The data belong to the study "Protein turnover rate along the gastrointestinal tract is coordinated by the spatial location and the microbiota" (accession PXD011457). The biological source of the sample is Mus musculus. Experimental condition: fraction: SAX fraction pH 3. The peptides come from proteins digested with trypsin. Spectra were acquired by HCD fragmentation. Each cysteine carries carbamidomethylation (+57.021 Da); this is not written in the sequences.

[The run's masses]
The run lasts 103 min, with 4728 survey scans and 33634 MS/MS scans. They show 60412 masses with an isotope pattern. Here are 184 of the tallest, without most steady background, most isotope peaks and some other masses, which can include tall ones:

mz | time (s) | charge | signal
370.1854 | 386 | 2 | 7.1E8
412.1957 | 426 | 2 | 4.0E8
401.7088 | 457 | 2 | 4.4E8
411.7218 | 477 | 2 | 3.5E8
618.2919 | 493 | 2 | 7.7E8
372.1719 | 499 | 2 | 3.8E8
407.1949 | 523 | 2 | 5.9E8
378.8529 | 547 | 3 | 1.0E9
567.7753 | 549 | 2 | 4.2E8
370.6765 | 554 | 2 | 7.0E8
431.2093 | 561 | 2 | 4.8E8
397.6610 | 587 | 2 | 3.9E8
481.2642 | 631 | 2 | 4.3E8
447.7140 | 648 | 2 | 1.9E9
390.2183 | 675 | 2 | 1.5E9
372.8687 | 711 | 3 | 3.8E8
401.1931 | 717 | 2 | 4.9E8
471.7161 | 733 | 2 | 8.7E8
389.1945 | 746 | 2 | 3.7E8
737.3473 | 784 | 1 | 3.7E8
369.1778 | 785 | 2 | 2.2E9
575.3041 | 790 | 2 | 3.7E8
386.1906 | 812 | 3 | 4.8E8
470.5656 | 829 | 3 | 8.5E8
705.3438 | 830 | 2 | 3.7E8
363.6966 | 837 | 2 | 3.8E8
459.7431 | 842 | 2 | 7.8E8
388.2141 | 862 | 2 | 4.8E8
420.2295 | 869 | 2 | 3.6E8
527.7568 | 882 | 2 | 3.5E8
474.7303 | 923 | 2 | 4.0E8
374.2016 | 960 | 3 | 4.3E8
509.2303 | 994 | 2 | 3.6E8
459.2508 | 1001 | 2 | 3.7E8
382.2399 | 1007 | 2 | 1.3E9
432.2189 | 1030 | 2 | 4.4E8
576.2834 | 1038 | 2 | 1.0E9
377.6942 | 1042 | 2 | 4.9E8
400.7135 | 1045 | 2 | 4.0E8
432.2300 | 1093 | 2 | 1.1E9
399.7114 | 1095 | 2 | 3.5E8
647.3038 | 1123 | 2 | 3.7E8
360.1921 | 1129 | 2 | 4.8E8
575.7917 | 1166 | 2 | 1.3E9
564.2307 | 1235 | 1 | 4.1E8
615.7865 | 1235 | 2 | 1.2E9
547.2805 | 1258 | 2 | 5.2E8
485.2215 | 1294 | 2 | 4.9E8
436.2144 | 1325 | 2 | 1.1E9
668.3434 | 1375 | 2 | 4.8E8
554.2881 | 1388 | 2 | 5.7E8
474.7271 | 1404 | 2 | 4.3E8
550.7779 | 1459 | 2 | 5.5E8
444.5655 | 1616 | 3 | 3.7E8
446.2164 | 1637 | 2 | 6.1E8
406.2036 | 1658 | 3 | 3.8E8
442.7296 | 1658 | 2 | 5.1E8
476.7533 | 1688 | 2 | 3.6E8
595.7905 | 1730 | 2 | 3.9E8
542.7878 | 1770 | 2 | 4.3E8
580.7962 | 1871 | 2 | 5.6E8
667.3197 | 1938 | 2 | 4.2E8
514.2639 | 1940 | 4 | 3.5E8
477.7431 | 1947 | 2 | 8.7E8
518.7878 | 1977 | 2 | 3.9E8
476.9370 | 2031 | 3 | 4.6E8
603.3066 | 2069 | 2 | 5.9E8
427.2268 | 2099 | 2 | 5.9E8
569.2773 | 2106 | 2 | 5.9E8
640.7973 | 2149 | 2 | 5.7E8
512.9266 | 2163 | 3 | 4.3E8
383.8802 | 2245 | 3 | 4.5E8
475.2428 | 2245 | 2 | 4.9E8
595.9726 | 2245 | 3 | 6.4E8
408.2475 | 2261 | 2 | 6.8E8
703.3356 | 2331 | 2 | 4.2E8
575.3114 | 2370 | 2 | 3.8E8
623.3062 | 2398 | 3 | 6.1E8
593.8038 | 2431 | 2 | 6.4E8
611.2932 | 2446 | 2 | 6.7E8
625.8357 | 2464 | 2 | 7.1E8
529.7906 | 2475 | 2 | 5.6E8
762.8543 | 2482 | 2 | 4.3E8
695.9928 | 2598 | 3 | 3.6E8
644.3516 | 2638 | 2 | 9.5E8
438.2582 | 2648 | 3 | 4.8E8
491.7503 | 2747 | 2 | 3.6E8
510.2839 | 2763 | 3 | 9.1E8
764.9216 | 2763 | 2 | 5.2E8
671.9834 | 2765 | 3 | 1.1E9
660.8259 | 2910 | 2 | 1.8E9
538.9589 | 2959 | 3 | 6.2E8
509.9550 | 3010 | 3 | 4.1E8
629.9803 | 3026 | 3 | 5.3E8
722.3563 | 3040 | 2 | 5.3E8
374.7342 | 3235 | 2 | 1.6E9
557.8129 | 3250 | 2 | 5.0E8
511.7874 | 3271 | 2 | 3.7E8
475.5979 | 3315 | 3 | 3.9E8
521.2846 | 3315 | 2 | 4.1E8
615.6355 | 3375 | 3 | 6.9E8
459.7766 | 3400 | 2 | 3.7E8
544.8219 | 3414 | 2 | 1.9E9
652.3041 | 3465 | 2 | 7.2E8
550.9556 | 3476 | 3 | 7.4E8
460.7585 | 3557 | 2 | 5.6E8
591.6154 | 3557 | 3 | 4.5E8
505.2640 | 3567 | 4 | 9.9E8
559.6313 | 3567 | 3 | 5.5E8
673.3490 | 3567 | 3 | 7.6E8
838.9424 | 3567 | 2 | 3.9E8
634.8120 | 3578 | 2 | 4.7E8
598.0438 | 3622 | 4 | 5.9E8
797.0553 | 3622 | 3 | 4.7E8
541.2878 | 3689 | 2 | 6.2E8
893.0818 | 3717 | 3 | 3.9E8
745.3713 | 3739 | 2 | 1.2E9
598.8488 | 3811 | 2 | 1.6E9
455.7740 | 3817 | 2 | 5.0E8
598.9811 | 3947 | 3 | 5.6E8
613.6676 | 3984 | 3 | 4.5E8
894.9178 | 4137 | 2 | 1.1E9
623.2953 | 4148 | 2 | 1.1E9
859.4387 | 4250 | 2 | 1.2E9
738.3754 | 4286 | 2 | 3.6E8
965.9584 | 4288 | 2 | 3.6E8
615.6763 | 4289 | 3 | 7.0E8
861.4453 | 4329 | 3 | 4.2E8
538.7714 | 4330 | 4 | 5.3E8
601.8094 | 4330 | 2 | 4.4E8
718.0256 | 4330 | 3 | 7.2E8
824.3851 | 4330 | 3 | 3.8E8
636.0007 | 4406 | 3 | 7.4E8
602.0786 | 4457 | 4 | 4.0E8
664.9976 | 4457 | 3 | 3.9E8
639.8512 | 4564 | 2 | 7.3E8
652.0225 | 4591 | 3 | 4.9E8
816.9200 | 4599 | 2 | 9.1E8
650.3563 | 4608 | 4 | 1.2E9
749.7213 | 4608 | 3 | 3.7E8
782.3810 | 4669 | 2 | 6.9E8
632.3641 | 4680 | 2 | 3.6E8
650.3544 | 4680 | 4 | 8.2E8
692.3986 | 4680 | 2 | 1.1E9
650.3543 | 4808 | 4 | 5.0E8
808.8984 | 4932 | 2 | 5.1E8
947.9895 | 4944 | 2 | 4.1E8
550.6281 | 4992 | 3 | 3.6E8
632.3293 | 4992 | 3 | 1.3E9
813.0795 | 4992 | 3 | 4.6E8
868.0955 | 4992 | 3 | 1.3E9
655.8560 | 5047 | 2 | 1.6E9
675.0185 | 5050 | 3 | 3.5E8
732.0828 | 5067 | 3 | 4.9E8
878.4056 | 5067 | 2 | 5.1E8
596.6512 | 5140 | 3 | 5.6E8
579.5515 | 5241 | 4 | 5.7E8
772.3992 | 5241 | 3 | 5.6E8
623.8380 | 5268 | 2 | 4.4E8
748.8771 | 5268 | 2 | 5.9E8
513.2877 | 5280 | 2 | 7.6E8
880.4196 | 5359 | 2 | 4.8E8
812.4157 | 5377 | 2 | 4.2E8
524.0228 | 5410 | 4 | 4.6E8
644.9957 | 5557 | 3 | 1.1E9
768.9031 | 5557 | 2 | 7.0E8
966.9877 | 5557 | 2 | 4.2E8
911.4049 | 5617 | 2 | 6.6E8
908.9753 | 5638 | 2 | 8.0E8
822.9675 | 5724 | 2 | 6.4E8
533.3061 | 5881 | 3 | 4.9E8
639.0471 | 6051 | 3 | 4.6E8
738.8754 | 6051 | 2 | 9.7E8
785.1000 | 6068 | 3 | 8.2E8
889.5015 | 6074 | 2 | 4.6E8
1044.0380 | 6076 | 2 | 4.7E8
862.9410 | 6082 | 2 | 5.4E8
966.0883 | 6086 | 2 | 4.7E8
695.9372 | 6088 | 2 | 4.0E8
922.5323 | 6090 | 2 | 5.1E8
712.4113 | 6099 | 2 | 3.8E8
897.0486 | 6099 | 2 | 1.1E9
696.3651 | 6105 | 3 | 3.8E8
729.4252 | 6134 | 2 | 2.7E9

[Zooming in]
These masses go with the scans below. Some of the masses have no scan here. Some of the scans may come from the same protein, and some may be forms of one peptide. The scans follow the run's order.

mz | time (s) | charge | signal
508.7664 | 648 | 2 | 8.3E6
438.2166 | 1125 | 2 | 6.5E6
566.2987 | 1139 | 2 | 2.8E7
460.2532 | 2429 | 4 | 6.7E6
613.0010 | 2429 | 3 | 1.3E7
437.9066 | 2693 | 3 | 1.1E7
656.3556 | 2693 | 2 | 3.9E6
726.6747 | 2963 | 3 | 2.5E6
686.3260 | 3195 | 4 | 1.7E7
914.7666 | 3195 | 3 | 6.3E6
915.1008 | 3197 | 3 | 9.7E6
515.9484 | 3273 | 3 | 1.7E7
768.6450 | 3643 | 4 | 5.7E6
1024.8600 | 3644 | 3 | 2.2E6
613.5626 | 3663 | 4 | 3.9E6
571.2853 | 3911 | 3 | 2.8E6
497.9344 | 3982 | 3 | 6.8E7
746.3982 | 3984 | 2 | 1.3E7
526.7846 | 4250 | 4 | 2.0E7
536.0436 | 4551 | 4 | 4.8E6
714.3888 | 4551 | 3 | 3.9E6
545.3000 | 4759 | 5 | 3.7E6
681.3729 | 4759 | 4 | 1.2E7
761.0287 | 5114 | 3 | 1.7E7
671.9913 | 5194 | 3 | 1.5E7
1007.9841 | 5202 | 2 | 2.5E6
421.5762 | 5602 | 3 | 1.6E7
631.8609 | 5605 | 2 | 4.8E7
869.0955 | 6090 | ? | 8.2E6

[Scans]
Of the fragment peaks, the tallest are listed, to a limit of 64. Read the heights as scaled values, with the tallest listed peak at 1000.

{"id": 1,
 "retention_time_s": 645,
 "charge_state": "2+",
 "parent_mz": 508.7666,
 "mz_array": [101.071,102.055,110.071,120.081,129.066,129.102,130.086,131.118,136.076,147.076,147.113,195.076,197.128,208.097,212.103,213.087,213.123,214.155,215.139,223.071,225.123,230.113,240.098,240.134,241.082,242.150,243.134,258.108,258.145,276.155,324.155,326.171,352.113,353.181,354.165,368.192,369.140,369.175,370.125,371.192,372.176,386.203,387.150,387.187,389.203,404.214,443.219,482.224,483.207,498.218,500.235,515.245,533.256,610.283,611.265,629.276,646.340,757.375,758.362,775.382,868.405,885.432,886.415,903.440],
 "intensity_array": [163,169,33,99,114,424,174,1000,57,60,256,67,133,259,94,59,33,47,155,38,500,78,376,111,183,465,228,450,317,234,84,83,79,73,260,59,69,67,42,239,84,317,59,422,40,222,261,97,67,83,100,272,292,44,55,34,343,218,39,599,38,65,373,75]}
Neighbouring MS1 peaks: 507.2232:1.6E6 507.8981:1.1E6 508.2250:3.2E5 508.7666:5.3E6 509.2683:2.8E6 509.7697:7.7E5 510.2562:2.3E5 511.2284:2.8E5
Proposed sequence: LQELEQEK (firm, 99%)
Peaks accounted for:
  775.382 y6
  225.123 b2-NH3
  242.150 b2
  258.108 int QE
  129.102 y1-H2O
  387.187 y3-NH3
  240.098 int QE-H2O
  886.415 y7-NH3
  646.340 y5
  258.145 y2-H2O
  386.203 y3-H2O
  533.256 y4
  515.245 y4-H2O
  443.219 y7-H2O++
  354.165 b3-NH3
  147.113 y1
  371.192 b3
  276.155 y2
  243.134 int EL
  404.214 y3
  757.375 y6-H2O
  130.086 y1-NH3
  102.055 immonium E
  101.071 immonium Q
  215.139 int EL-CO
  500.235 int QELE
  372.176 int ELE
  230.113 int QE-CO
  903.440 y7
  353.181 b3-H2O
  369.140 int EQE-H2O
  885.432 y7-H2O
  387.150 int EQE
  214.155 a2
  758.362 y6-NH3

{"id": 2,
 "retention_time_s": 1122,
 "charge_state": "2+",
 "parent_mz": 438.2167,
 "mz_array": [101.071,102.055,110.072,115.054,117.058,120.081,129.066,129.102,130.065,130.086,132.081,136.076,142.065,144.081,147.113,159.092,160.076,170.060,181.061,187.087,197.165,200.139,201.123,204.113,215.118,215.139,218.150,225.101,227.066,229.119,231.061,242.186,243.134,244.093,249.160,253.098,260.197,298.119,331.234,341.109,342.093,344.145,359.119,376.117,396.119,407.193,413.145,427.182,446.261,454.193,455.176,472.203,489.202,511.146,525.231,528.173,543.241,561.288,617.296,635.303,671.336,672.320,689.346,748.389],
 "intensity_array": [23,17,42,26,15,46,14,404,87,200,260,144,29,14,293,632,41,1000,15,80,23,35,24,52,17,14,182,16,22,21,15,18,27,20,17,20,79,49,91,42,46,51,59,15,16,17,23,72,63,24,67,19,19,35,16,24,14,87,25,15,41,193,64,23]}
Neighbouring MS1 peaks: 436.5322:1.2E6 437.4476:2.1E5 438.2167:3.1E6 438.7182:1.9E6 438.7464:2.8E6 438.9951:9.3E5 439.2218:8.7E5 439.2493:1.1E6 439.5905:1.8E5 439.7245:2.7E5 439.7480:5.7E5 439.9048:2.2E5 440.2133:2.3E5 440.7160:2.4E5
Proposed sequence: WQDDLAK (firm, 99%)
Peaks accounted for:
  159.092 immonium W
  129.102 y1-H2O
  147.113 y1
  130.086 y1-NH3
  672.320 y6-NH3
  218.150 y2
  331.234 y3
  561.288 y5
  689.346 y6
  446.261 y4
  359.119 int QDD
  344.145 int DDL
  298.119 b2-NH3
  671.336 y6-H2O
  200.139 y2-H2O
  201.123 y2-NH3
  528.173 b4-NH3
  413.145 b3-NH3
  101.071 immonium Q
  472.203 int QDDL
  215.118 y4-NH3++

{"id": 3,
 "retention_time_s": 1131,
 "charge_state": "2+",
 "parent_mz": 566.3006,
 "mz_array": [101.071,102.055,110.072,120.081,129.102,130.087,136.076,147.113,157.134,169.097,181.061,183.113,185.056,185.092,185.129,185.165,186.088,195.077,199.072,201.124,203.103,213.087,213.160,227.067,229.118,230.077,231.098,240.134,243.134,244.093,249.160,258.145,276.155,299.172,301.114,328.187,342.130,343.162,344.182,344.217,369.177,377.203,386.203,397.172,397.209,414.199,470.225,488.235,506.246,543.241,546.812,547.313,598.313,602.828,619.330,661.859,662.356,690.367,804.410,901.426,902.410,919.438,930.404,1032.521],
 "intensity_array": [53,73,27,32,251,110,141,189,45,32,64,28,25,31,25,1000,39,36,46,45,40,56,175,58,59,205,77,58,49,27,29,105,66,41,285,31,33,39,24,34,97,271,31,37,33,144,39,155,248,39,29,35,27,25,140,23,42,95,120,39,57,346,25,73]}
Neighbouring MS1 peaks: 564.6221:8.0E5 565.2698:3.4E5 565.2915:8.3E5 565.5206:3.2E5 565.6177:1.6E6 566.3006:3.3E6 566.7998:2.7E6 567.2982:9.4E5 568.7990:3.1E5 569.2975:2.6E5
Proposed sequence: VLDNAIETEK (firm, 99%)
Peaks accounted for:
  185.165 a2
  919.438 y8
  301.114 int DNA
  377.203 y3
  129.102 y1-H2O
  506.246 y4
  230.077 int DN
  147.113 y1
  213.160 b2
  488.235 y4-H2O
  414.199 int LDNA
  619.330 y5
  804.410 y7
  130.087 y1-NH3
  258.145 y2-H2O
  690.367 y6
  231.098 int ET
  1032.521 y9
  102.055 immonium E
  276.155 y2
  229.118 int LD
  902.410 y8-NH3
  213.087 int ET-H2O
  243.134 int IE
  201.124 int LD-CO
  157.134 int AI-CO
  299.172 int NAI
  203.103 int ET-CO
  186.088 int NA
  901.426 y8-H2O
  343.162 int LDN
  328.187 b3
  185.129 int AI
  344.182 int IET

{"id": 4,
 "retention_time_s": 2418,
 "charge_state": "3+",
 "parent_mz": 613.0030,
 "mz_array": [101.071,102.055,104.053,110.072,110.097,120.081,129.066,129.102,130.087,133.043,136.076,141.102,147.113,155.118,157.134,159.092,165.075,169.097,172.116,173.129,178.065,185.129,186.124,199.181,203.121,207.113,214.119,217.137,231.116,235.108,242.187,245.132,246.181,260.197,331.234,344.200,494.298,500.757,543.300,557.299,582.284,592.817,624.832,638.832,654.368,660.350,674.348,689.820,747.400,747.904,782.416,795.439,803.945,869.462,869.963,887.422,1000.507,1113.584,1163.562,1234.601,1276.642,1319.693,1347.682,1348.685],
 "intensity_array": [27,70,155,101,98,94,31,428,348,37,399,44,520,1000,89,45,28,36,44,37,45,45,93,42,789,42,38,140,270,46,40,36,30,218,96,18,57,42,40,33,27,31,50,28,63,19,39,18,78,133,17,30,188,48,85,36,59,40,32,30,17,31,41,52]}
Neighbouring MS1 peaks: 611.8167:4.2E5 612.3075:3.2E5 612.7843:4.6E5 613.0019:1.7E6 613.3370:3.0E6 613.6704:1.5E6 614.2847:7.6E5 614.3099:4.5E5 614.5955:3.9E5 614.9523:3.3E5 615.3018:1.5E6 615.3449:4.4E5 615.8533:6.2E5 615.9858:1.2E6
Proposed sequence: VMLADRKGTEELYAIK (firm, 99%)
Peaks accounted for:
  203.121 a2
  147.113 y1
  129.102 y1-H2O
  136.076 immonium Y
  130.087 y1-NH3
  231.116 b2
  260.197 y2
  803.945 y14++
  104.053 immonium M
  217.137 int ML-CO
  747.904 y13++ iso1
  331.234 y3
  186.124 int KG
  157.134 int LA-CO
  869.963 y15++ iso1
  747.400 y13++
  102.055 immonium E
  654.368 y11++
  494.298 y4
  869.462 y15++
  235.108 int YA
  185.129 int LA
  207.113 int YA-CO
  242.187 y2-H2O
  245.132 int ML
  344.200 b3

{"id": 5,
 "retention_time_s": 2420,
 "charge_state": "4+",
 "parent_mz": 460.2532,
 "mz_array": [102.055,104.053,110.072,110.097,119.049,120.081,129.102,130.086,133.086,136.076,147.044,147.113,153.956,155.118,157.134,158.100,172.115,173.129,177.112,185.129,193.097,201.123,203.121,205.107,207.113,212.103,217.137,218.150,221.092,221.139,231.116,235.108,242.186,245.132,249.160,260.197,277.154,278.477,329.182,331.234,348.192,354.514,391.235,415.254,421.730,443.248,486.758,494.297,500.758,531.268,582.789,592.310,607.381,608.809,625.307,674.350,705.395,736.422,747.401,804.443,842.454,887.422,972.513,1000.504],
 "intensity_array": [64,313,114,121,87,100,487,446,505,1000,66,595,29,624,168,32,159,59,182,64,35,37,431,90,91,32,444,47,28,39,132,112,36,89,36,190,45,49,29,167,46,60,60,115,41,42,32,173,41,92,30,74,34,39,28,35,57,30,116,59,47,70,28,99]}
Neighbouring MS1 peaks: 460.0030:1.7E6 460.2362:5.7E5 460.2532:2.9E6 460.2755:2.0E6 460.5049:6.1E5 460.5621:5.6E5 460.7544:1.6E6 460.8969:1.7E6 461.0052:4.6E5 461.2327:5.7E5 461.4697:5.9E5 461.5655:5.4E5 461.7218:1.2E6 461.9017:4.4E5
Proposed sequence: VMLADRKGTEELYAIK as its M+1 isotope (firm, 99%)
Peaks accounted for:
  136.076 immonium Y
  147.113 y1
  129.102 y1-H2O
  130.086 y1-NH3
  217.137 int ML-CO
  203.121 a2
  104.053 immonium M
  260.197 y2
  494.297 y4
  157.134 int LA-CO
  331.234 y3
  231.116 b2
  747.401 y13++
  235.108 int YA
  207.113 int YA-CO
  245.132 int ML
  102.055 immonium E
  185.129 int LA
  348.192 int LYA
  277.154 int LY
  249.160 int LY-CO
  242.186 y2-H2O
  607.381 y5
  736.422 y6

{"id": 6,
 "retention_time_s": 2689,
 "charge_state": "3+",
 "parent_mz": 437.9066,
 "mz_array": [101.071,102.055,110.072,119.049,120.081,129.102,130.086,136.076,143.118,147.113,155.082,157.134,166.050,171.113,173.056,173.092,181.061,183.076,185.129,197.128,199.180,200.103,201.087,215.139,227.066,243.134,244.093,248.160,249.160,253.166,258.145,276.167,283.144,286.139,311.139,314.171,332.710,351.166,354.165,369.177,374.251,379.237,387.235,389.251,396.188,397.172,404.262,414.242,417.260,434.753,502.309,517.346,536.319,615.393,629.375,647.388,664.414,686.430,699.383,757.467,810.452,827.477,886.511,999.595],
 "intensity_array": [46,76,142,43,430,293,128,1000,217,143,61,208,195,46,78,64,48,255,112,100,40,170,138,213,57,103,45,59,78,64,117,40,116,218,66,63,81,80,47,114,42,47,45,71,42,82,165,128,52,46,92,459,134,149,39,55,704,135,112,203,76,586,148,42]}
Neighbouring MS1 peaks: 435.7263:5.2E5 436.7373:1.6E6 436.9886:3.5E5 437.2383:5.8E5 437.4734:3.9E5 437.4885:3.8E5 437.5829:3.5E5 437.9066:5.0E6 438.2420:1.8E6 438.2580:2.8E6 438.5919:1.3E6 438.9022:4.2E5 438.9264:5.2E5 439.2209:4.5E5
Proposed sequence: AQDGLYFLRTK (firm, 99%)
Peaks accounted for:
  136.076 immonium Y
  664.414 y5
  827.477 y6
  517.346 y4
  120.081 immonium F
  129.102 y1-H2O
  183.076 b2-NH3
  286.139 int DGL
  143.118 int GL-CO
  200.103 b2
  404.262 y3
  147.113 y1
  130.086 y1-NH3
  414.242 y6++
  283.144 int YF-CO
  332.710 y5++
  173.056 int DG
  810.452 y6-NH3
  311.139 int YF
  248.160 y2
  647.388 y5-NH3
  417.260 int FLR
  101.071 immonium Q
  171.113 int GL
  244.093 int QD
  387.235 y3-NH3
Probable co-eluting peptide: LAELEAALQRAK (3+), giving b2 185.129, b3 314.171, y3 374.251, y4 502.309, y5 615.393, y6 686.430, y7 757.467, y8 886.511, y9 999.595

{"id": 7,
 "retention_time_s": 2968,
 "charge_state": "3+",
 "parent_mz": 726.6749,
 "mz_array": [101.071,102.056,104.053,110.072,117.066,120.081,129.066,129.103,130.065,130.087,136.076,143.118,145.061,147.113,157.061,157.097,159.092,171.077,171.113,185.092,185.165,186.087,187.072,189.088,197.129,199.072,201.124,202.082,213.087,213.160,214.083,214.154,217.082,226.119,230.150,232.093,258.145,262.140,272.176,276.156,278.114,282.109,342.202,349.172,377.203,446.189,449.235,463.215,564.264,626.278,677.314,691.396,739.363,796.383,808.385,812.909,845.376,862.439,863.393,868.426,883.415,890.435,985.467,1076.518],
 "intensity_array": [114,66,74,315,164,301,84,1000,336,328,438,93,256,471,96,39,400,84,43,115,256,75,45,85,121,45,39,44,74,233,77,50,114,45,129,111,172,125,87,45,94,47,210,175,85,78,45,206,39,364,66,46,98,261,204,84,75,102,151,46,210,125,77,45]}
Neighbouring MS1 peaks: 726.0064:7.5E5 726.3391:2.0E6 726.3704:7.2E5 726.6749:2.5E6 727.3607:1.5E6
Proposed sequence: SGSSETKWIDTTSGIYNSDK as its M+2 isotope (firm, 99%)
Peaks accounted for:
  129.103 y1-H2O
  147.113 y1
  136.076 immonium Y
  159.092 immonium W
  626.278 y5
  130.087 y1-NH3
  796.383 y7
  145.061 b2
  883.415 y8
  463.215 y4
  349.172 y3
  258.145 int SGI
  117.066 a2
  863.393 b8
  230.150 int TK
  262.140 y2
  217.082 int SE
  232.093 b3
  739.363 y6
  278.114 int YN
  143.118 int GI-CO
  189.088 int TS
  171.077 int TS-H2O
  446.189 y4-NH3
  214.083 b3-H2O
  845.376 b8-H2O
  102.056 immonium E
  677.314 b7
  199.072 int SE-H2O
  202.082 int NS
  171.113 int GI

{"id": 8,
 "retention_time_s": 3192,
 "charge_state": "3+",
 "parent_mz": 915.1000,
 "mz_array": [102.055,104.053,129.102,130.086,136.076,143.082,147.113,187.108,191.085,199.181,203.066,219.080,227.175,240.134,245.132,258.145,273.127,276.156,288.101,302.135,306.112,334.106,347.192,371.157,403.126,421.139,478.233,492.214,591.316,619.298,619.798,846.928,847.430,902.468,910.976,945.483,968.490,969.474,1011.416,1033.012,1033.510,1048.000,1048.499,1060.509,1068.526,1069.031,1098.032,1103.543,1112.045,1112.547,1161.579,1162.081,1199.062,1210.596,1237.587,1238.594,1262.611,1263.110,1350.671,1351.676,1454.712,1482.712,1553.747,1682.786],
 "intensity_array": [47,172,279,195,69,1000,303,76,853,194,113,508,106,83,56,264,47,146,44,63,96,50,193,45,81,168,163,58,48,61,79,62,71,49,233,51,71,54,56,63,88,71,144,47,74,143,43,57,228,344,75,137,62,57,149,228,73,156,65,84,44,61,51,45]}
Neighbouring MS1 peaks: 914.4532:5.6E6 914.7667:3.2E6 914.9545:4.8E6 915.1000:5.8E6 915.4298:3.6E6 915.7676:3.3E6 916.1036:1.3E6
Proposed sequence: SMSDVSAEDVQNLRQVRYEEMQK as its M+1 isotope (good, 90%)
Peaks accounted for:
  191.085 a2
  219.080 b2
  1112.547 y18++ iso1
  147.113 y1
  129.102 y1-H2O
  258.145 y2-NH3
  910.976 y14++
  1112.045 y18++
  130.086 y1-NH3
  104.053 immonium M
  421.139 b4
  1263.110 y21++ iso1
  1069.031 y17++ iso1
  1162.081 y19++ iso1
  203.066 int SD
  306.112 b3
  1033.510 y16++ iso1
  403.126 b4-H2O
  187.108 int VS
  1161.579 y19++
  1068.526 y17++
  1262.611 y21++
  968.490 y15++
  136.076 immonium Y
  302.135 int SDV
  1033.012 y16++
  1210.596 y9
  334.106 int MSD
  902.468 y14-NH3++
  102.055 immonium E
  288.101 b3-H2O

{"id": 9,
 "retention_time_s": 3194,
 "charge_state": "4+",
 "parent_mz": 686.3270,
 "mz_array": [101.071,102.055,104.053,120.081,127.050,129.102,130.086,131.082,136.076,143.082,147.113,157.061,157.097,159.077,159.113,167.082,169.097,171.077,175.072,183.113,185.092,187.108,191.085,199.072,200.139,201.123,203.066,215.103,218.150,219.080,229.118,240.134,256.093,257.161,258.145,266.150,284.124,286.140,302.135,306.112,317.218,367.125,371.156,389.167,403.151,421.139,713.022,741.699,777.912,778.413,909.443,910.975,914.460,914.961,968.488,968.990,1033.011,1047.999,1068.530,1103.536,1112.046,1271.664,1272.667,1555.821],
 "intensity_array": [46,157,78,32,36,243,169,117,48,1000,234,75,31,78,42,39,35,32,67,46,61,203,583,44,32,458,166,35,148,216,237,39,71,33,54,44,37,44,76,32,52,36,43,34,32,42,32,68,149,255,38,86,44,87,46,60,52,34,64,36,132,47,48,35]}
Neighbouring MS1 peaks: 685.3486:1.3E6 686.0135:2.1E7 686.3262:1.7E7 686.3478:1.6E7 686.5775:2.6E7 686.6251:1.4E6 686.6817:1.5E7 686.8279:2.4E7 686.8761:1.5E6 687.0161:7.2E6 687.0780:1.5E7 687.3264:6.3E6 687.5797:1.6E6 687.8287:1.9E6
Proposed sequence: SMSDVSAEDVQNLRQVRYEEMQK (good, 90%)
Peaks accounted for:
  191.085 a2
  129.102 y1-H2O
  147.113 y1
  219.080 b2
  130.086 y1-NH3
  102.055 immonium E
  1112.046 y18++
  910.975 y14++
  104.053 immonium M
  302.135 int SDV
  741.699 y18+++
  1068.530 y17++
  968.990 y15++ iso1
  258.145 y2-NH3
  1033.011 y16++
  136.076 immonium Y
  968.488 y15++
  101.071 immonium Q
  421.139 b4
  284.124 int SDV-H2O
  1103.536 y18-NH3++
  389.167 int SDVS
  257.161 y2-H2O
  306.112 b3

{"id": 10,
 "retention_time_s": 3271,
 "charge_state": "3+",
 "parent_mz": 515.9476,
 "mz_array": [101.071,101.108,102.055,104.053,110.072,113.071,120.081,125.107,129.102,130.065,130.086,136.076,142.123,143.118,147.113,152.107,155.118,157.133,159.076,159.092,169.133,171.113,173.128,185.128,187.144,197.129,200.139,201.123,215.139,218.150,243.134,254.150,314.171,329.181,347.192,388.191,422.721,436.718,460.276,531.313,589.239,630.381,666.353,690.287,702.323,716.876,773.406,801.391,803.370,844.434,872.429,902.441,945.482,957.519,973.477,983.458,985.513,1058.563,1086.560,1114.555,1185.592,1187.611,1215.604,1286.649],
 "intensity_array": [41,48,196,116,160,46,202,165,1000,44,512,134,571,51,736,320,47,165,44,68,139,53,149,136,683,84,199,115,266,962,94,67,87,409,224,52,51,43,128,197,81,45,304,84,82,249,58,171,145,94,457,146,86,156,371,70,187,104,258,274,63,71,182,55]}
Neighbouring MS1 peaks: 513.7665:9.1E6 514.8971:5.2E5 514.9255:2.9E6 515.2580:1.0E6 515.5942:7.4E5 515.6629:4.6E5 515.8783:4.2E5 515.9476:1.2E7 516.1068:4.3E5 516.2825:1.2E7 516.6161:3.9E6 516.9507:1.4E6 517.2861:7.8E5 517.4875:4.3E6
Proposed sequence: LTGMERDLVAIEAK (firm, 99%)
Peaks accounted for:
  129.102 y1-H2O
  218.150 y2
  147.113 y1
  187.144 a2
  130.086 y1-NH3
  329.181 y3-H2O
  666.353 y12++
  215.139 b2
  1086.560 b10
  716.876 y13++
  347.192 y3
  200.139 y2-H2O
  531.313 y5
  102.055 immonium E
  157.133 int AI-CO
  803.370 b7
  185.128 int AI
  460.276 y4
  104.053 immonium M
  201.123 y2-NH3
  1058.563 a10
  243.134 int IE
  314.171 int AIE
  197.129 b2-H2O
  254.150 b3-H2O
  171.113 int VA
  143.118 int VA-CO
  101.108 immonium K
  630.381 y6
  159.076 int TG

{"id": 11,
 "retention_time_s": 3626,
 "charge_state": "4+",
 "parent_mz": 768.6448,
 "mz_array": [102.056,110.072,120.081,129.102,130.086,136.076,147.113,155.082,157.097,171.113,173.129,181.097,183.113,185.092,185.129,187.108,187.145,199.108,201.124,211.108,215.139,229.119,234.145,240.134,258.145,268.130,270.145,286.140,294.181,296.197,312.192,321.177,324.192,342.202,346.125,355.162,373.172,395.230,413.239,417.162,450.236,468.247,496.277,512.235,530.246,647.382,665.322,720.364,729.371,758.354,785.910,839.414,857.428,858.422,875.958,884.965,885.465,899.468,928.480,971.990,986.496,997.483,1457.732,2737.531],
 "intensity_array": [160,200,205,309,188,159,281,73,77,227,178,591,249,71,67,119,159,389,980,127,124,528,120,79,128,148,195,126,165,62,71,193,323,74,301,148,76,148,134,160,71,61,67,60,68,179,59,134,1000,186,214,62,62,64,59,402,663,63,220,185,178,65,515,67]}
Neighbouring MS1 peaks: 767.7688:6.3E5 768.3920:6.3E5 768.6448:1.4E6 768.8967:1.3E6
Proposed sequence: EVIATEDVASLSSPTLPSSSLSHDRAVSSK as its M+1 isotope (firm, 99%)
Peaks accounted for:
  729.371 y14++
  201.124 a2
  885.465 y17++ iso1
  181.097 int PT-H2O
  229.119 b2
  1457.732 y14
  884.965 y17++
  199.108 int PT
  324.192 y6++
  129.102 y1-H2O
  346.125 int TED
  147.113 y1
  171.113 int VA
  785.910 y15++
  110.072 immonium H
  321.177 y3
  130.086 y1-NH3
  758.354 b7
  971.990 y19++
  647.382 y6
  986.496 y9
  294.181 int PTL-H2O
  417.162 int ATED
  102.056 a1
  187.145 int TL-CO
  395.230 b4-H2O
  720.364 y14-H2O++
  413.239 b4
  258.145 int VAS
  211.108 b2-H2O
  286.140 int DVA
  215.139 int TL
  234.145 y2
  187.108 int VS
  240.134 int VAS-H2O
  157.097 int SP-CO
  373.172 int DVAS
  342.202 b3
  312.192 int PTL
  185.092 int SP
  450.236 y8++
  185.129 int IA
  496.277 b5-H2O
  997.483 b10-H2O
  899.468 y8
  839.414 b8-H2O
  857.428 b8
  875.958 y17-H2O++

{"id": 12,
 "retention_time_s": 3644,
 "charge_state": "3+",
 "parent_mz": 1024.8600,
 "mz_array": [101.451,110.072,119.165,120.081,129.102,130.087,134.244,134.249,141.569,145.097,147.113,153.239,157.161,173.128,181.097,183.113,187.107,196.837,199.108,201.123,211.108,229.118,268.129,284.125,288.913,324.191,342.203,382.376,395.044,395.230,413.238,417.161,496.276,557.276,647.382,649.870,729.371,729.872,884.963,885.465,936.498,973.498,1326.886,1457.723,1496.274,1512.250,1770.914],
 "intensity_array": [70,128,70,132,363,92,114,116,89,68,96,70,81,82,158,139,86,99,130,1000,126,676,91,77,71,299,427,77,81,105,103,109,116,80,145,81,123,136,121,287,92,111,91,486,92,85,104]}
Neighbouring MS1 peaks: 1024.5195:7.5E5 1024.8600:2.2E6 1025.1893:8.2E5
Proposed sequence: EVIATEDVASLSSPTLPSSSLSHDRAVSSK as its M+2 isotope (tentative, 60%)
Peaks accounted for:
  201.123 a2
  229.118 b2
  1457.723 y14
  342.203 b3
  129.102 y1-H2O
  324.191 y6++
  885.465 y17++ iso1
  181.097 int PT-H2O
  647.382 y6
  729.872 y14++ iso1
  199.108 int PT
  110.072 immonium H
  211.108 b2-H2O
  729.371 y14++
  884.963 y17++
  496.276 b5-H2O
  417.161 int ATED
  395.230 b4-H2O
  413.238 b4
  147.113 y1
  130.087 y1-NH3
  187.107 int VS

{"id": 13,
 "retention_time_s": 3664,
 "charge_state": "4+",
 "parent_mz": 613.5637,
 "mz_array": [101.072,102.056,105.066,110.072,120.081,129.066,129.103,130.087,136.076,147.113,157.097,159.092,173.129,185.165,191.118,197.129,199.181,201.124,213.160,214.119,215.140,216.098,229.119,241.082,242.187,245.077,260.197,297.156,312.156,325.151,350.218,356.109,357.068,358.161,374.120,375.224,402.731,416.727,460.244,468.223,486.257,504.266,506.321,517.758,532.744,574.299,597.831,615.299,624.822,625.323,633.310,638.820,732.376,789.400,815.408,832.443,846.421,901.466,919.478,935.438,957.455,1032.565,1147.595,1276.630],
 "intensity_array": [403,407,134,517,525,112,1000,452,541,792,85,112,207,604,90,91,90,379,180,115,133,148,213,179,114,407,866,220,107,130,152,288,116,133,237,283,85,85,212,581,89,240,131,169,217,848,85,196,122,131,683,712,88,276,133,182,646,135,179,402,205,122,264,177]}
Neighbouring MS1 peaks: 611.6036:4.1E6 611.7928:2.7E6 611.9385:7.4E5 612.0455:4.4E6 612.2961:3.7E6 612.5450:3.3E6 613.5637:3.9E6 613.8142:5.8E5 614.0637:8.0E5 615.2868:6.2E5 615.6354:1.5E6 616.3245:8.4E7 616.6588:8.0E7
Proposed sequence: IVHRYYSLDELSQGGVEEDLK as its M+1 isotope (firm, 99%)
Peaks accounted for:
  129.103 y1-H2O
  260.197 y2
  574.299 b9++
  147.113 y1
  638.820 b10++
  633.310 y5
  846.421 y8
  185.165 a2
  136.076 immonium Y
  110.072 immonium H
  130.087 y1-NH3
  102.056 immonium E
  245.077 int DE
  101.072 immonium Q
  201.124 int SL
  356.109 int EED-H2O
  375.224 y3
  789.400 y7
  1147.595 b9
  504.266 y4
  374.120 int EED
  229.119 int LD
  460.244 b7++
  173.129 int SL-CO
  957.455 y9-NH3
  615.299 y5-H2O
  832.443 b6
  213.160 b2
  919.478 b7
  1276.630 b10
  350.218 b3
  216.098 int SQ
  901.466 b7-H2O
  358.161 int LDE
  506.321 b4
  1032.565 b8
  214.119 int GGV
  242.187 y2-H2O
  486.257 y4-H2O
  732.376 y6
  157.097 int GV
  416.727 b6++

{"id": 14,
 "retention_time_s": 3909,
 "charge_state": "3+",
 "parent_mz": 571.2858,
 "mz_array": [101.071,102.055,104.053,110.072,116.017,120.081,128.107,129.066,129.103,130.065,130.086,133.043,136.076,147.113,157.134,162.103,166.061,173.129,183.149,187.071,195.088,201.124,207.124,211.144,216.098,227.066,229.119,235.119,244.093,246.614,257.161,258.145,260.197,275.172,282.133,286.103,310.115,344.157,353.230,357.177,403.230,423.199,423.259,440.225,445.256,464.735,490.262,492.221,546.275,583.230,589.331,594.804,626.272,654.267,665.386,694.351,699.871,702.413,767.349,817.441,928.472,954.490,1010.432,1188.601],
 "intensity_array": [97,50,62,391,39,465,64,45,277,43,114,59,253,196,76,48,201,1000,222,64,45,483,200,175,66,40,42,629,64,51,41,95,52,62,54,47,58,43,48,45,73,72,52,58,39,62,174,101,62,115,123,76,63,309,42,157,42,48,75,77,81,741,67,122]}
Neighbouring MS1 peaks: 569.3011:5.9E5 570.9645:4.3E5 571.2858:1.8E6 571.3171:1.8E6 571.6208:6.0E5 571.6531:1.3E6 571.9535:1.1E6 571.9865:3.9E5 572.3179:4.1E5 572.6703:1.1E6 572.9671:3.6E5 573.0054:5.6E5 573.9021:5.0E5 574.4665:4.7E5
Proposed sequence: HGDLCALQDLVSGAQK (firm, 99%)
Peaks accounted for:
  110.072 immonium H
  654.267 b6
  129.103 y1-H2O
  147.113 y1
  490.262 y5
  589.331 y6
  583.230 b5
  130.086 y1-NH3
  101.071 immonium Q
  258.145 y2-NH3
  928.472 y9-NH3
  817.441 y8
  767.349 b7
  403.230 y4
  423.199 b4
  1010.432 b9
  216.098 int SGA
  626.272 a6
  464.735 y9-NH3++
  275.172 y2
  133.043 immonium C(cam)
  310.115 b3
  702.413 y7
  195.088 b2
  357.177 int LQD
  344.157 int SGAQ
  257.161 y2-H2O

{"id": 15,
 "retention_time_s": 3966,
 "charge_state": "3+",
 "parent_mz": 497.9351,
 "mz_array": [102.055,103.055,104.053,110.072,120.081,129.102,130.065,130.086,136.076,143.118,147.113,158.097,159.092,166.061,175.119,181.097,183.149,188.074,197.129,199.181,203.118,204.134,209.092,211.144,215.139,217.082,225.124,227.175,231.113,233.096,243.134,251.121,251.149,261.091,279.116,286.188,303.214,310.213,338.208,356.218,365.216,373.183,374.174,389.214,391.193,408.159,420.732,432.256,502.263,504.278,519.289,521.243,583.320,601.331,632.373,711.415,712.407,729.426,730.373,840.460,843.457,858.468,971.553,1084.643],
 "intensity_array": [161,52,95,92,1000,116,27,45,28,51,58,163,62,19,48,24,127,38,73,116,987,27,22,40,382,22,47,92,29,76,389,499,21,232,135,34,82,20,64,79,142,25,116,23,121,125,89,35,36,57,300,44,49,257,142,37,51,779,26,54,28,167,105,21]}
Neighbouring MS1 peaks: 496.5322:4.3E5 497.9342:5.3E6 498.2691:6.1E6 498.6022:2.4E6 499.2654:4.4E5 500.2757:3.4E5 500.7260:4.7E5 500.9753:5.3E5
Proposed sequence: FMELLEPLSERK (firm, 99%)
Peaks accounted for:
  120.081 immonium F
  729.426 y6
  251.121 a2
  243.134 int EL
  215.139 int EL-CO
  519.289 y4
  261.091 int ME
  858.468 y7
  102.055 immonium E
  632.373 y5
  365.216 y6++
  279.116 b2
  183.149 int PL-CO
  408.159 b3
  129.102 y1-H2O
  199.181 int LL-CO
  374.174 int MEL
  971.553 y8
  104.053 immonium M
  227.175 int LL
  420.732 y7-H2O++
  303.214 y2
  356.218 int ELL
  233.096 int ME-CO
  338.208 int ELL-H2O
  147.113 y1
  840.460 y7-H2O
  583.320 int PLSER
  225.124 int EL-H2O
  130.086 y1-NH3
  521.243 b4
  211.144 int PL
  711.415 y6-H2O
  502.263 y4-NH3
  432.256 y3
  286.188 y2-NH3
  373.183 int SER
  217.082 int SE
  1084.643 y9

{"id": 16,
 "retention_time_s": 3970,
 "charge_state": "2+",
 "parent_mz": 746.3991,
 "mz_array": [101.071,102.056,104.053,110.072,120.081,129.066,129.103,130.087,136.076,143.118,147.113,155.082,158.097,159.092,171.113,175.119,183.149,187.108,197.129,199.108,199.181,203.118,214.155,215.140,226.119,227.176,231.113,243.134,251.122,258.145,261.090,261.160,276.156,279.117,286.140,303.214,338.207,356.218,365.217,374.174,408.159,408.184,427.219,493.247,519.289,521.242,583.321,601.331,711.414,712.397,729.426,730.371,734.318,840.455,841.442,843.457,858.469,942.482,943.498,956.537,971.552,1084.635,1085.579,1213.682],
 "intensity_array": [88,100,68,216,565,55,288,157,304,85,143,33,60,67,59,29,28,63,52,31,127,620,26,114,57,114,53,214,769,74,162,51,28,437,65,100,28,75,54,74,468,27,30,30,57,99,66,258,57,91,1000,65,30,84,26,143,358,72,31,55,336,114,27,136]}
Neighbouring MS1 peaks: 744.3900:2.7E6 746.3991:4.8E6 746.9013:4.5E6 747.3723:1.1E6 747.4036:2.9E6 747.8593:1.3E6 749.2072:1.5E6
The same neutral mass as scan 15, in a different charge state and at about the same time. The peaks in common include that scan's y1, y2, y4, y6, y6++, y7, y8 and y9.
Proposed sequence: FMELLEPLSERK (firm, 99%)
Peaks accounted for:
  729.426 y6
  251.122 a2
  120.081 immonium F
  408.159 b3
  279.117 b2
  858.469 y7
  971.552 y8
  129.103 y1-H2O
  243.134 int EL
  261.090 int ME
  130.087 y1-NH3
  147.113 y1
  1213.682 y10
  199.181 int LL-CO
  215.140 int EL-CO
  227.176 int LL
  1084.635 y9
  102.056 immonium E
  303.214 y2
  521.242 b4
  712.397 y6-NH3
  840.455 y7-H2O
  356.218 int ELL
  374.174 int MEL
  104.053 immonium M
  583.321 int PLSER
  519.289 y4
  711.414 y6-H2O
  365.217 y6++
  493.247 a4
  427.219 int EPLS
  338.207 int ELL-H2O
  841.442 y7-NH3

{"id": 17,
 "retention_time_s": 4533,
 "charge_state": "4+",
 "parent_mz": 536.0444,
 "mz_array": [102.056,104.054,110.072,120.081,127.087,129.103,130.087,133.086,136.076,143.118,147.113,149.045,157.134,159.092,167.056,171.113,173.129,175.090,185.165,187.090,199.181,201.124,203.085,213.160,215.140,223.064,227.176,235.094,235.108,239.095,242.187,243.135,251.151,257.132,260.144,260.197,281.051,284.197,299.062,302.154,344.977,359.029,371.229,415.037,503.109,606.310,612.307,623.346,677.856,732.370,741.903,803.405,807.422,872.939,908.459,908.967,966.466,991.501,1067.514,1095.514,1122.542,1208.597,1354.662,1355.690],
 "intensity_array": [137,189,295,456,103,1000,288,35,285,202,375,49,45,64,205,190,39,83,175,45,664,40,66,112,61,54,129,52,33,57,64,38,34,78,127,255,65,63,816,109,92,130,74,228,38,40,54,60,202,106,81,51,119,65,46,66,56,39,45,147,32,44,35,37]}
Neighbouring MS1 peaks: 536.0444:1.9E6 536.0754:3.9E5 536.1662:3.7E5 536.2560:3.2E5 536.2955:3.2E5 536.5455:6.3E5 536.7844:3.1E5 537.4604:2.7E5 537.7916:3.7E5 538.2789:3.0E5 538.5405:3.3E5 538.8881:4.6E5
Proposed sequence: LIVAMMKPSRLYDAYELK (firm, 99%)
Peaks accounted for:
  129.103 y1-H2O
  199.181 a2
  147.113 y1
  130.087 y1-NH3
  136.076 immonium Y
  260.197 y2
  677.856 y11++
  104.054 immonium M
  102.056 immonium E
  227.176 b2
  807.422 y13++
  302.154 int VAM
  732.370 int PSRLYD
  741.903 y12++
  371.229 y3-H2O
  908.967 y15++ iso1
  872.939 y14++
  242.187 y2-H2O
  284.197 int IVA
  623.346 y5
  908.459 y15++
  606.310 y5-NH3

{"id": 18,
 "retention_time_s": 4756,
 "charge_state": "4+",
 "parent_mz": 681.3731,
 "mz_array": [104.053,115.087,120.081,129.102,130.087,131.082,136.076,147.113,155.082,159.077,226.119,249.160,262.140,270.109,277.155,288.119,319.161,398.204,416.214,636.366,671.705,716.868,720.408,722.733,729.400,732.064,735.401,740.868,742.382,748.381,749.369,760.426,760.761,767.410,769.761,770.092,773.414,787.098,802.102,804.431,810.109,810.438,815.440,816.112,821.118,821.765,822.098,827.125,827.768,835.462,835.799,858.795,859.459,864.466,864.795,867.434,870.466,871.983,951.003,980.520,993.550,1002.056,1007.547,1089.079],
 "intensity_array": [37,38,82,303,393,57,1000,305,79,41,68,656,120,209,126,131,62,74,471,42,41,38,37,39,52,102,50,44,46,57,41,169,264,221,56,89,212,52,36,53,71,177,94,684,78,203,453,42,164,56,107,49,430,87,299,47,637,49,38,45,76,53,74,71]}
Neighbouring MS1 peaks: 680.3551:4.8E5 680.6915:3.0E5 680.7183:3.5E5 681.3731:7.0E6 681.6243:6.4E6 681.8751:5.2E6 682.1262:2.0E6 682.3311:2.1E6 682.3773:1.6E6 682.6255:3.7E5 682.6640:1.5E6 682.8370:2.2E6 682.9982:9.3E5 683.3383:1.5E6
Proposed sequence: IYSAERFLIATGERPRYLGIPGDK (firm, 99%)
Peaks accounted for:
  136.076 immonium Y
  816.112 y22+++
  249.160 a2
  870.466 y23+++
  416.214 y4
  859.459 b23+++
  130.087 y1-NH3
  147.113 y1
  129.102 y1-H2O
  270.109 int PGD
  288.119 int SAE
  277.155 b2
  262.140 y2
  732.064 b19+++
  815.440 y15++
  770.092 b20+++ iso1
  120.081 immonium F
  155.082 int PG
  821.118 b22+++
  993.550 y18-NH3++
  398.204 y4-H2O
  1089.079 b19-NH3++
  319.161 y3
  131.082 int SA-CO
  769.761 b20+++
  1002.056 y18++
  804.431 b14++
  787.098 y21+++
  729.400 y13++
  871.983 y16++
  867.434 b7
  980.520 b8
  636.366 y11++
  159.077 int SA
  720.408 y19+++

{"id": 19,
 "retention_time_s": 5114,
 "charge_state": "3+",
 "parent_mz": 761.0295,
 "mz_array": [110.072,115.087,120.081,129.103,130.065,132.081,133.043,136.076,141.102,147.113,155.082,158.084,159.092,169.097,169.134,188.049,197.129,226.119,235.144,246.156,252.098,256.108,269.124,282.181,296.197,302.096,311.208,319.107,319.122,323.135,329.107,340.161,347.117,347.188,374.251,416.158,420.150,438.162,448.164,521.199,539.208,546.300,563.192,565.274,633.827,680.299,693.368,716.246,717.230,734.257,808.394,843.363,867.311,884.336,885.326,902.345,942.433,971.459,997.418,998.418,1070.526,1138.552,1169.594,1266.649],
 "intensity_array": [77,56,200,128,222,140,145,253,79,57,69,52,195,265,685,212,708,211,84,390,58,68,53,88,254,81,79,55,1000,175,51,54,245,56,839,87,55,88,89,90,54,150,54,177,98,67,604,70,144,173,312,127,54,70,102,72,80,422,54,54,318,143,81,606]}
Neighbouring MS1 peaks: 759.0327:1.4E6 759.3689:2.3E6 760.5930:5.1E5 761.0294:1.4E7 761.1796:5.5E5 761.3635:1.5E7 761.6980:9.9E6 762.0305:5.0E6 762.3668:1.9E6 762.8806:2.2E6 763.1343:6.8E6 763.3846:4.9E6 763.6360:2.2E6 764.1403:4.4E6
Proposed sequence: CWTDNGPALPVVYDFGDARK (firm, 99%)
Peaks accounted for:
  319.122 a2
  374.251 y3
  197.129 int PV
  169.134 int PV-CO
  1266.649 y11
  693.368 y6
  971.459 y8
  1070.526 y9
  808.394 y7
  169.097 int PA
  296.197 int PVV
  136.076 immonium Y
  347.117 b2
  226.119 int GPA
  120.081 immonium F
  159.092 immonium W
  734.257 b6
  546.300 y5
  133.043 a1
  717.230 b6-NH3
  129.103 y1-H2O
  885.326 b8-NH3
  633.827 y11++
  448.164 b3
  282.181 int PAL
  1169.594 y10
  141.102 int PA-CO
  902.345 b8
  884.336 b8-H2O
  716.246 b6-H2O
  155.082 int GP
  147.113 y1
  347.188 y6++
  563.192 b4
  340.161 int NGPA
  998.418 b9-H2O iso1
  997.418 b9-H2O
  269.124 int NGP
  329.107 b2-H2O

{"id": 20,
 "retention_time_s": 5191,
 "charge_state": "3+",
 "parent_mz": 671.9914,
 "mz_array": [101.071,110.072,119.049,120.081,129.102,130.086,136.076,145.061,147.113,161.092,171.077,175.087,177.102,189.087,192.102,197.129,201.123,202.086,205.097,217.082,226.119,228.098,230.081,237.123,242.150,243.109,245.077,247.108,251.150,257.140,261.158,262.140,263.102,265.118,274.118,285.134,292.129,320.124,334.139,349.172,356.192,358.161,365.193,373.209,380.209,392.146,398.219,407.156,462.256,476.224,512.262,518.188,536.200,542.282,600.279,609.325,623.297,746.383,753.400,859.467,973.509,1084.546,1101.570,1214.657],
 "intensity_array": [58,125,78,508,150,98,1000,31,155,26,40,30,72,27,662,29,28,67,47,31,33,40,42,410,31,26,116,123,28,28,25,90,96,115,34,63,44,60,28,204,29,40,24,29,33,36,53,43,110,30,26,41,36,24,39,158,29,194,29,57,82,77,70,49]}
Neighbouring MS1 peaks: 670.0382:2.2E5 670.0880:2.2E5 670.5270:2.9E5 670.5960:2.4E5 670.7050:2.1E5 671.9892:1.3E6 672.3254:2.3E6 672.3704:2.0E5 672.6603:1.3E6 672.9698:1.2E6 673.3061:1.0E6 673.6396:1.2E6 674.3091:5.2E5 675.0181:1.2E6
Proposed sequence: YTSGFDELQNIHFLSDK (firm, 99%)
Peaks accounted for:
  136.076 immonium Y
  120.081 immonium F
  237.123 a2
  349.172 y3
  746.383 y6
  609.325 y5
  147.113 y1
  129.102 y1-H2O
  110.072 immonium H
  247.108 b2-H2O
  245.077 int DE
  265.118 b2
  462.256 y4
  130.086 y1-NH3
  263.102 int FD
  262.140 y2
  973.509 y8
  1084.546 y9-NH3
  177.102 int GF-CO
  1101.570 y9
  285.134 int HF
  320.124 int GFD
  101.071 immonium Q
  859.467 y7
  398.219 int IHF
  1214.657 y10
  205.097 int GF
  292.129 int SGF
  407.156 int SGFD
  171.077 int TS-H2O
  358.161 int DEL
  392.146 int FDE
  274.118 int SGF-H2O
  242.150 int LQ
  217.082 int DE-CO
  145.061 int SG
  175.087 y3++
  356.192 int LQN
  201.123 int LS
  251.150 int IH
  334.139 b3-H2O
  257.140 int HF-CO
  189.087 int TS
  243.109 int QN
  512.262 int NIHF
  161.092 int TS-CO
  261.158 int FL
  365.193 int NIH
  542.282 y9-H2O++

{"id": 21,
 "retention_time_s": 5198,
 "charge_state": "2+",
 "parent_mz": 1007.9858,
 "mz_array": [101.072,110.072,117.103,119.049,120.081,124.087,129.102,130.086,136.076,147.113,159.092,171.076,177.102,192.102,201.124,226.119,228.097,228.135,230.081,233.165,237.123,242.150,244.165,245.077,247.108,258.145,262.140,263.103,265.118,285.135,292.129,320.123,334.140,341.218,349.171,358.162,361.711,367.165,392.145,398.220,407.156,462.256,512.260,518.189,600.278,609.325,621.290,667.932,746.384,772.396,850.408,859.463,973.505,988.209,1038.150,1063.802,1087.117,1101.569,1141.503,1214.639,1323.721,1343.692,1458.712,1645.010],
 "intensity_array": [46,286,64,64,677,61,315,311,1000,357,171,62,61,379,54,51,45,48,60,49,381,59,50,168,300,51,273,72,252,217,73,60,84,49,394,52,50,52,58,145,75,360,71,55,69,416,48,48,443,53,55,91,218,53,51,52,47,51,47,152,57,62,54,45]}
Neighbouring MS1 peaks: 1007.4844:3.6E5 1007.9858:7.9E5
Proposed sequence: YTSGFDELQNIHFLSDK as its M+1 isotope (firm, 99%)
Peaks accounted for:
  136.076 immonium Y
  120.081 immonium F
  746.384 y6
  609.325 y5
  349.171 y3
  237.123 a2
  462.256 y4
  147.113 y1
  129.102 y1-H2O
  130.086 y1-NH3
  247.108 b2-H2O
  110.072 immonium H
  262.140 y2
  265.118 b2
  973.505 y8
  285.135 int HF
  245.077 int DE
  398.220 int IHF
  859.463 y7
  334.140 b3-H2O
  407.156 int SGFD
  292.129 int SGF
  263.103 int FD
  512.260 int NIHF
  1343.692 y11
  320.123 int GFD
  242.150 int LQ
  392.145 int FDE
  1458.712 y12
  201.124 int LS
  358.162 int DEL
  1101.569 y9
  228.135 int NI
  101.072 immonium Q

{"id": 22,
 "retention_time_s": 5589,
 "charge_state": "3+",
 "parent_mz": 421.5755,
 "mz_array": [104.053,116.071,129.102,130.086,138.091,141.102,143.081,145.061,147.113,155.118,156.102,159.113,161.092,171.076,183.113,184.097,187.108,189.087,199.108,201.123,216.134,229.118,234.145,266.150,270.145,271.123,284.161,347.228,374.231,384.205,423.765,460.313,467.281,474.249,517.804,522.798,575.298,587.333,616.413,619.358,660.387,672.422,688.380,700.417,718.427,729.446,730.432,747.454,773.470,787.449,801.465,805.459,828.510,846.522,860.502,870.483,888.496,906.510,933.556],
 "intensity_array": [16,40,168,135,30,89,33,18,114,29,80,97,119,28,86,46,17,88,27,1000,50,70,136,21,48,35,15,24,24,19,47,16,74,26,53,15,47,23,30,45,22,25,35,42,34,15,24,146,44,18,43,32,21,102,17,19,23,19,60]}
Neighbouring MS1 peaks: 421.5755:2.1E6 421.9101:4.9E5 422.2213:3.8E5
Proposed sequence: DLTSVMRLLSK (firm, 99%)
Peaks accounted for:
  201.123 a2
  129.102 y1-H2O
  747.454 y6
  234.145 y2
  130.086 y1-NH3
  161.092 int TS-CO
  147.113 y1
  846.522 y7
  159.113 int SV-CO
  189.087 int TS
  467.281 y8++
  229.118 b2
  933.556 y8
  517.804 y9++
  216.134 y2-H2O
  423.765 y7++
  616.413 y5
  171.076 int TS-H2O
  474.249 int SVMR
  730.432 y6-NH3
  374.231 y6++
  347.228 y3
  828.510 y7-H2O
  187.108 int SV
  460.313 y4
  104.053 immonium M
  729.446 y6-H2O

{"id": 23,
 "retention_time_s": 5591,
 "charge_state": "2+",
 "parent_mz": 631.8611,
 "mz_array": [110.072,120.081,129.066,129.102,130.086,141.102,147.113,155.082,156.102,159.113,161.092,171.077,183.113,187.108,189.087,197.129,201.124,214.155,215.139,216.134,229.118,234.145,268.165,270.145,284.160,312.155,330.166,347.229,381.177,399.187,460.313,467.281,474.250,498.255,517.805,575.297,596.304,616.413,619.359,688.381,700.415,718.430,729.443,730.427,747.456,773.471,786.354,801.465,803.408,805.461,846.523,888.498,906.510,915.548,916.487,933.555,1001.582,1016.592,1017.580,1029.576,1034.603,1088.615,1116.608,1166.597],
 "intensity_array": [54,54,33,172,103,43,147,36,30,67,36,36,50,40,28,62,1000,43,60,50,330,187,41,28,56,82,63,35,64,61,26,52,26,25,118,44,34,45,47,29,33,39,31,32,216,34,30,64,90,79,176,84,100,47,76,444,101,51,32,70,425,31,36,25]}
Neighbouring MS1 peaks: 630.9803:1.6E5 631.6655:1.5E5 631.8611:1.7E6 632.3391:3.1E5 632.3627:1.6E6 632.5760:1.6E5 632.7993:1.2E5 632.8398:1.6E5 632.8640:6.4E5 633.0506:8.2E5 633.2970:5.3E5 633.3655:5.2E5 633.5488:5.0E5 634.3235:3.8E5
Same neutral mass as scan 22, at another charge and at about the same time. The peaks in common include that scan's y3, y4, y5, y6, y7, y8, y8++ and y9++.
Proposed sequence: DLTSVMRLLSK (firm, 99%)
Peaks accounted for:
  201.124 a2
  933.555 y8
  1034.603 y9
  229.118 b2
  747.456 y6
  234.145 y2
  846.523 y7
  129.102 y1-H2O
  147.113 y1
  517.805 y9++
  130.086 y1-NH3
  1001.582 a9
  803.408 b7
  888.498 a8
  312.155 b3-H2O
  916.487 b8
  1029.576 b9
  159.113 int SV-CO
  330.166 b3
  197.129 int LT-H2O
  399.187 b4-H2O
  215.139 int LT
  467.281 y8++
  1016.592 y9-H2O
  216.134 y2-H2O
  915.548 y8-H2O
  616.413 y5
  187.108 int SV
  171.077 int TS-H2O
  1116.608 b10
  161.092 int TS-CO
  347.229 y3
  1017.580 y9-NH3
  730.427 y6-NH3
  729.443 y6-H2O
  1088.615 a10
  189.087 int TS
  460.313 y4
  474.250 int SVMR
  498.255 b5-H2O

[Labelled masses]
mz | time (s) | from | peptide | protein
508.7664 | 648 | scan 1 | LQELEQEK | Lmo7
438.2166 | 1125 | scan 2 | WQDDLAK | Lmo7
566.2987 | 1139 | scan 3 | VLDNAIETEK | Sptbn1
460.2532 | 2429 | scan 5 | VMLADRKGTEELYAIK as its M+1 isotope | Prkca
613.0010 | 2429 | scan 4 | VMLADRKGTEELYAIK | Prkca
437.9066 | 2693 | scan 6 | AQDGLYFLRTK | Itln1
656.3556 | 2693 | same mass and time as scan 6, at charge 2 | AQDGLYFLRTK | Itln1
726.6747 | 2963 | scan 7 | SGSSETKWIDTTSGIYNSDK as its M+2 isotope | Lmo7
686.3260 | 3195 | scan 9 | SMSDVSAEDVQNLRQVRYEEMQK | Lmo7
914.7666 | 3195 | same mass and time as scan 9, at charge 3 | SMSDVSAEDVQNLRQVRYEEMQK | Lmo7
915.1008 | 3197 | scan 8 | SMSDVSAEDVQNLRQVRYEEMQK as its M+1 isotope | Lmo7
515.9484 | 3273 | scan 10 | LTGMERDLVAIEAK | Sptbn1
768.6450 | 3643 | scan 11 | EVIATEDVASLSSPTLPSSSLSHDRAVSSK as its M+1 isotope | Lmo7
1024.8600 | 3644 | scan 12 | EVIATEDVASLSSPTLPSSSLSHDRAVSSK as its M+2 isotope (uncertain) | Lmo7, if the peptide is right
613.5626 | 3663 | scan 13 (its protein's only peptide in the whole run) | IVHRYYSLDELSQGGVEEDLK as its M+1 isotope | Cpped1 (rests on one peptide)
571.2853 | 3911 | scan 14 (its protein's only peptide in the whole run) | HGDLCALQDLVSGAQK | Sowahb (rests on one peptide)
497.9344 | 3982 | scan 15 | FMELLEPLSERK | Sptbn1
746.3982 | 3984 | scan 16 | FMELLEPLSERK | Sptbn1
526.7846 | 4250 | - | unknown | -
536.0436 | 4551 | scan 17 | LIVAMMKPSRLYDAYELK | Anxa5
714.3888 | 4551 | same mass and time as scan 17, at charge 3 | LIVAMMKPSRLYDAYELK | Anxa5
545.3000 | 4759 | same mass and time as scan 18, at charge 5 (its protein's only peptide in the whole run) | IYSAERFLIATGERPRYLGIPGDK | Txnrd1 (rests on one peptide)
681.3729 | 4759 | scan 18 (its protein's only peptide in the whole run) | IYSAERFLIATGERPRYLGIPGDK | Txnrd1 (rests on one peptide)
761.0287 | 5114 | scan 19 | CWTDNGPALPVVYDFGDARK | Itln1
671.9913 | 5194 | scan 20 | YTSGFDELQNIHFLSDK | Spint1
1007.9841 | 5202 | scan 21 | YTSGFDELQNIHFLSDK as its M+1 isotope | Spint1
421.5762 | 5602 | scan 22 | DLTSVMRLLSK | Sptbn1
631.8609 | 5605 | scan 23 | DLTSVMRLLSK | Sptbn1
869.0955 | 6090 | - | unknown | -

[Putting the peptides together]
- Scans 1, 2, 7, 8, 9 and 11: 5 peptides of LIM domain only 7 (Lmo7, A0AAQ4VMW3). These scans cover residues 652-674, 686-692, 970-999, 1121-1140 and 1346-1353 of its 1713 residues. Scan 12 may belong here too.
- Scans 3, 10, 15, 16, 22 and 23: 4 peptides of Spectrin beta chain, non-erythrocytic 1 (Sptbn1, Q62261). These scans cover residues 293-302, 669-679, 998-1011 and 1467-1478 of its 2363 residues.
- Scans 6 and 19: 2 peptides of Intelectin-1a (Itln1, O88310). These scans cover residues 51-61 and 199-218 of its 313 residues.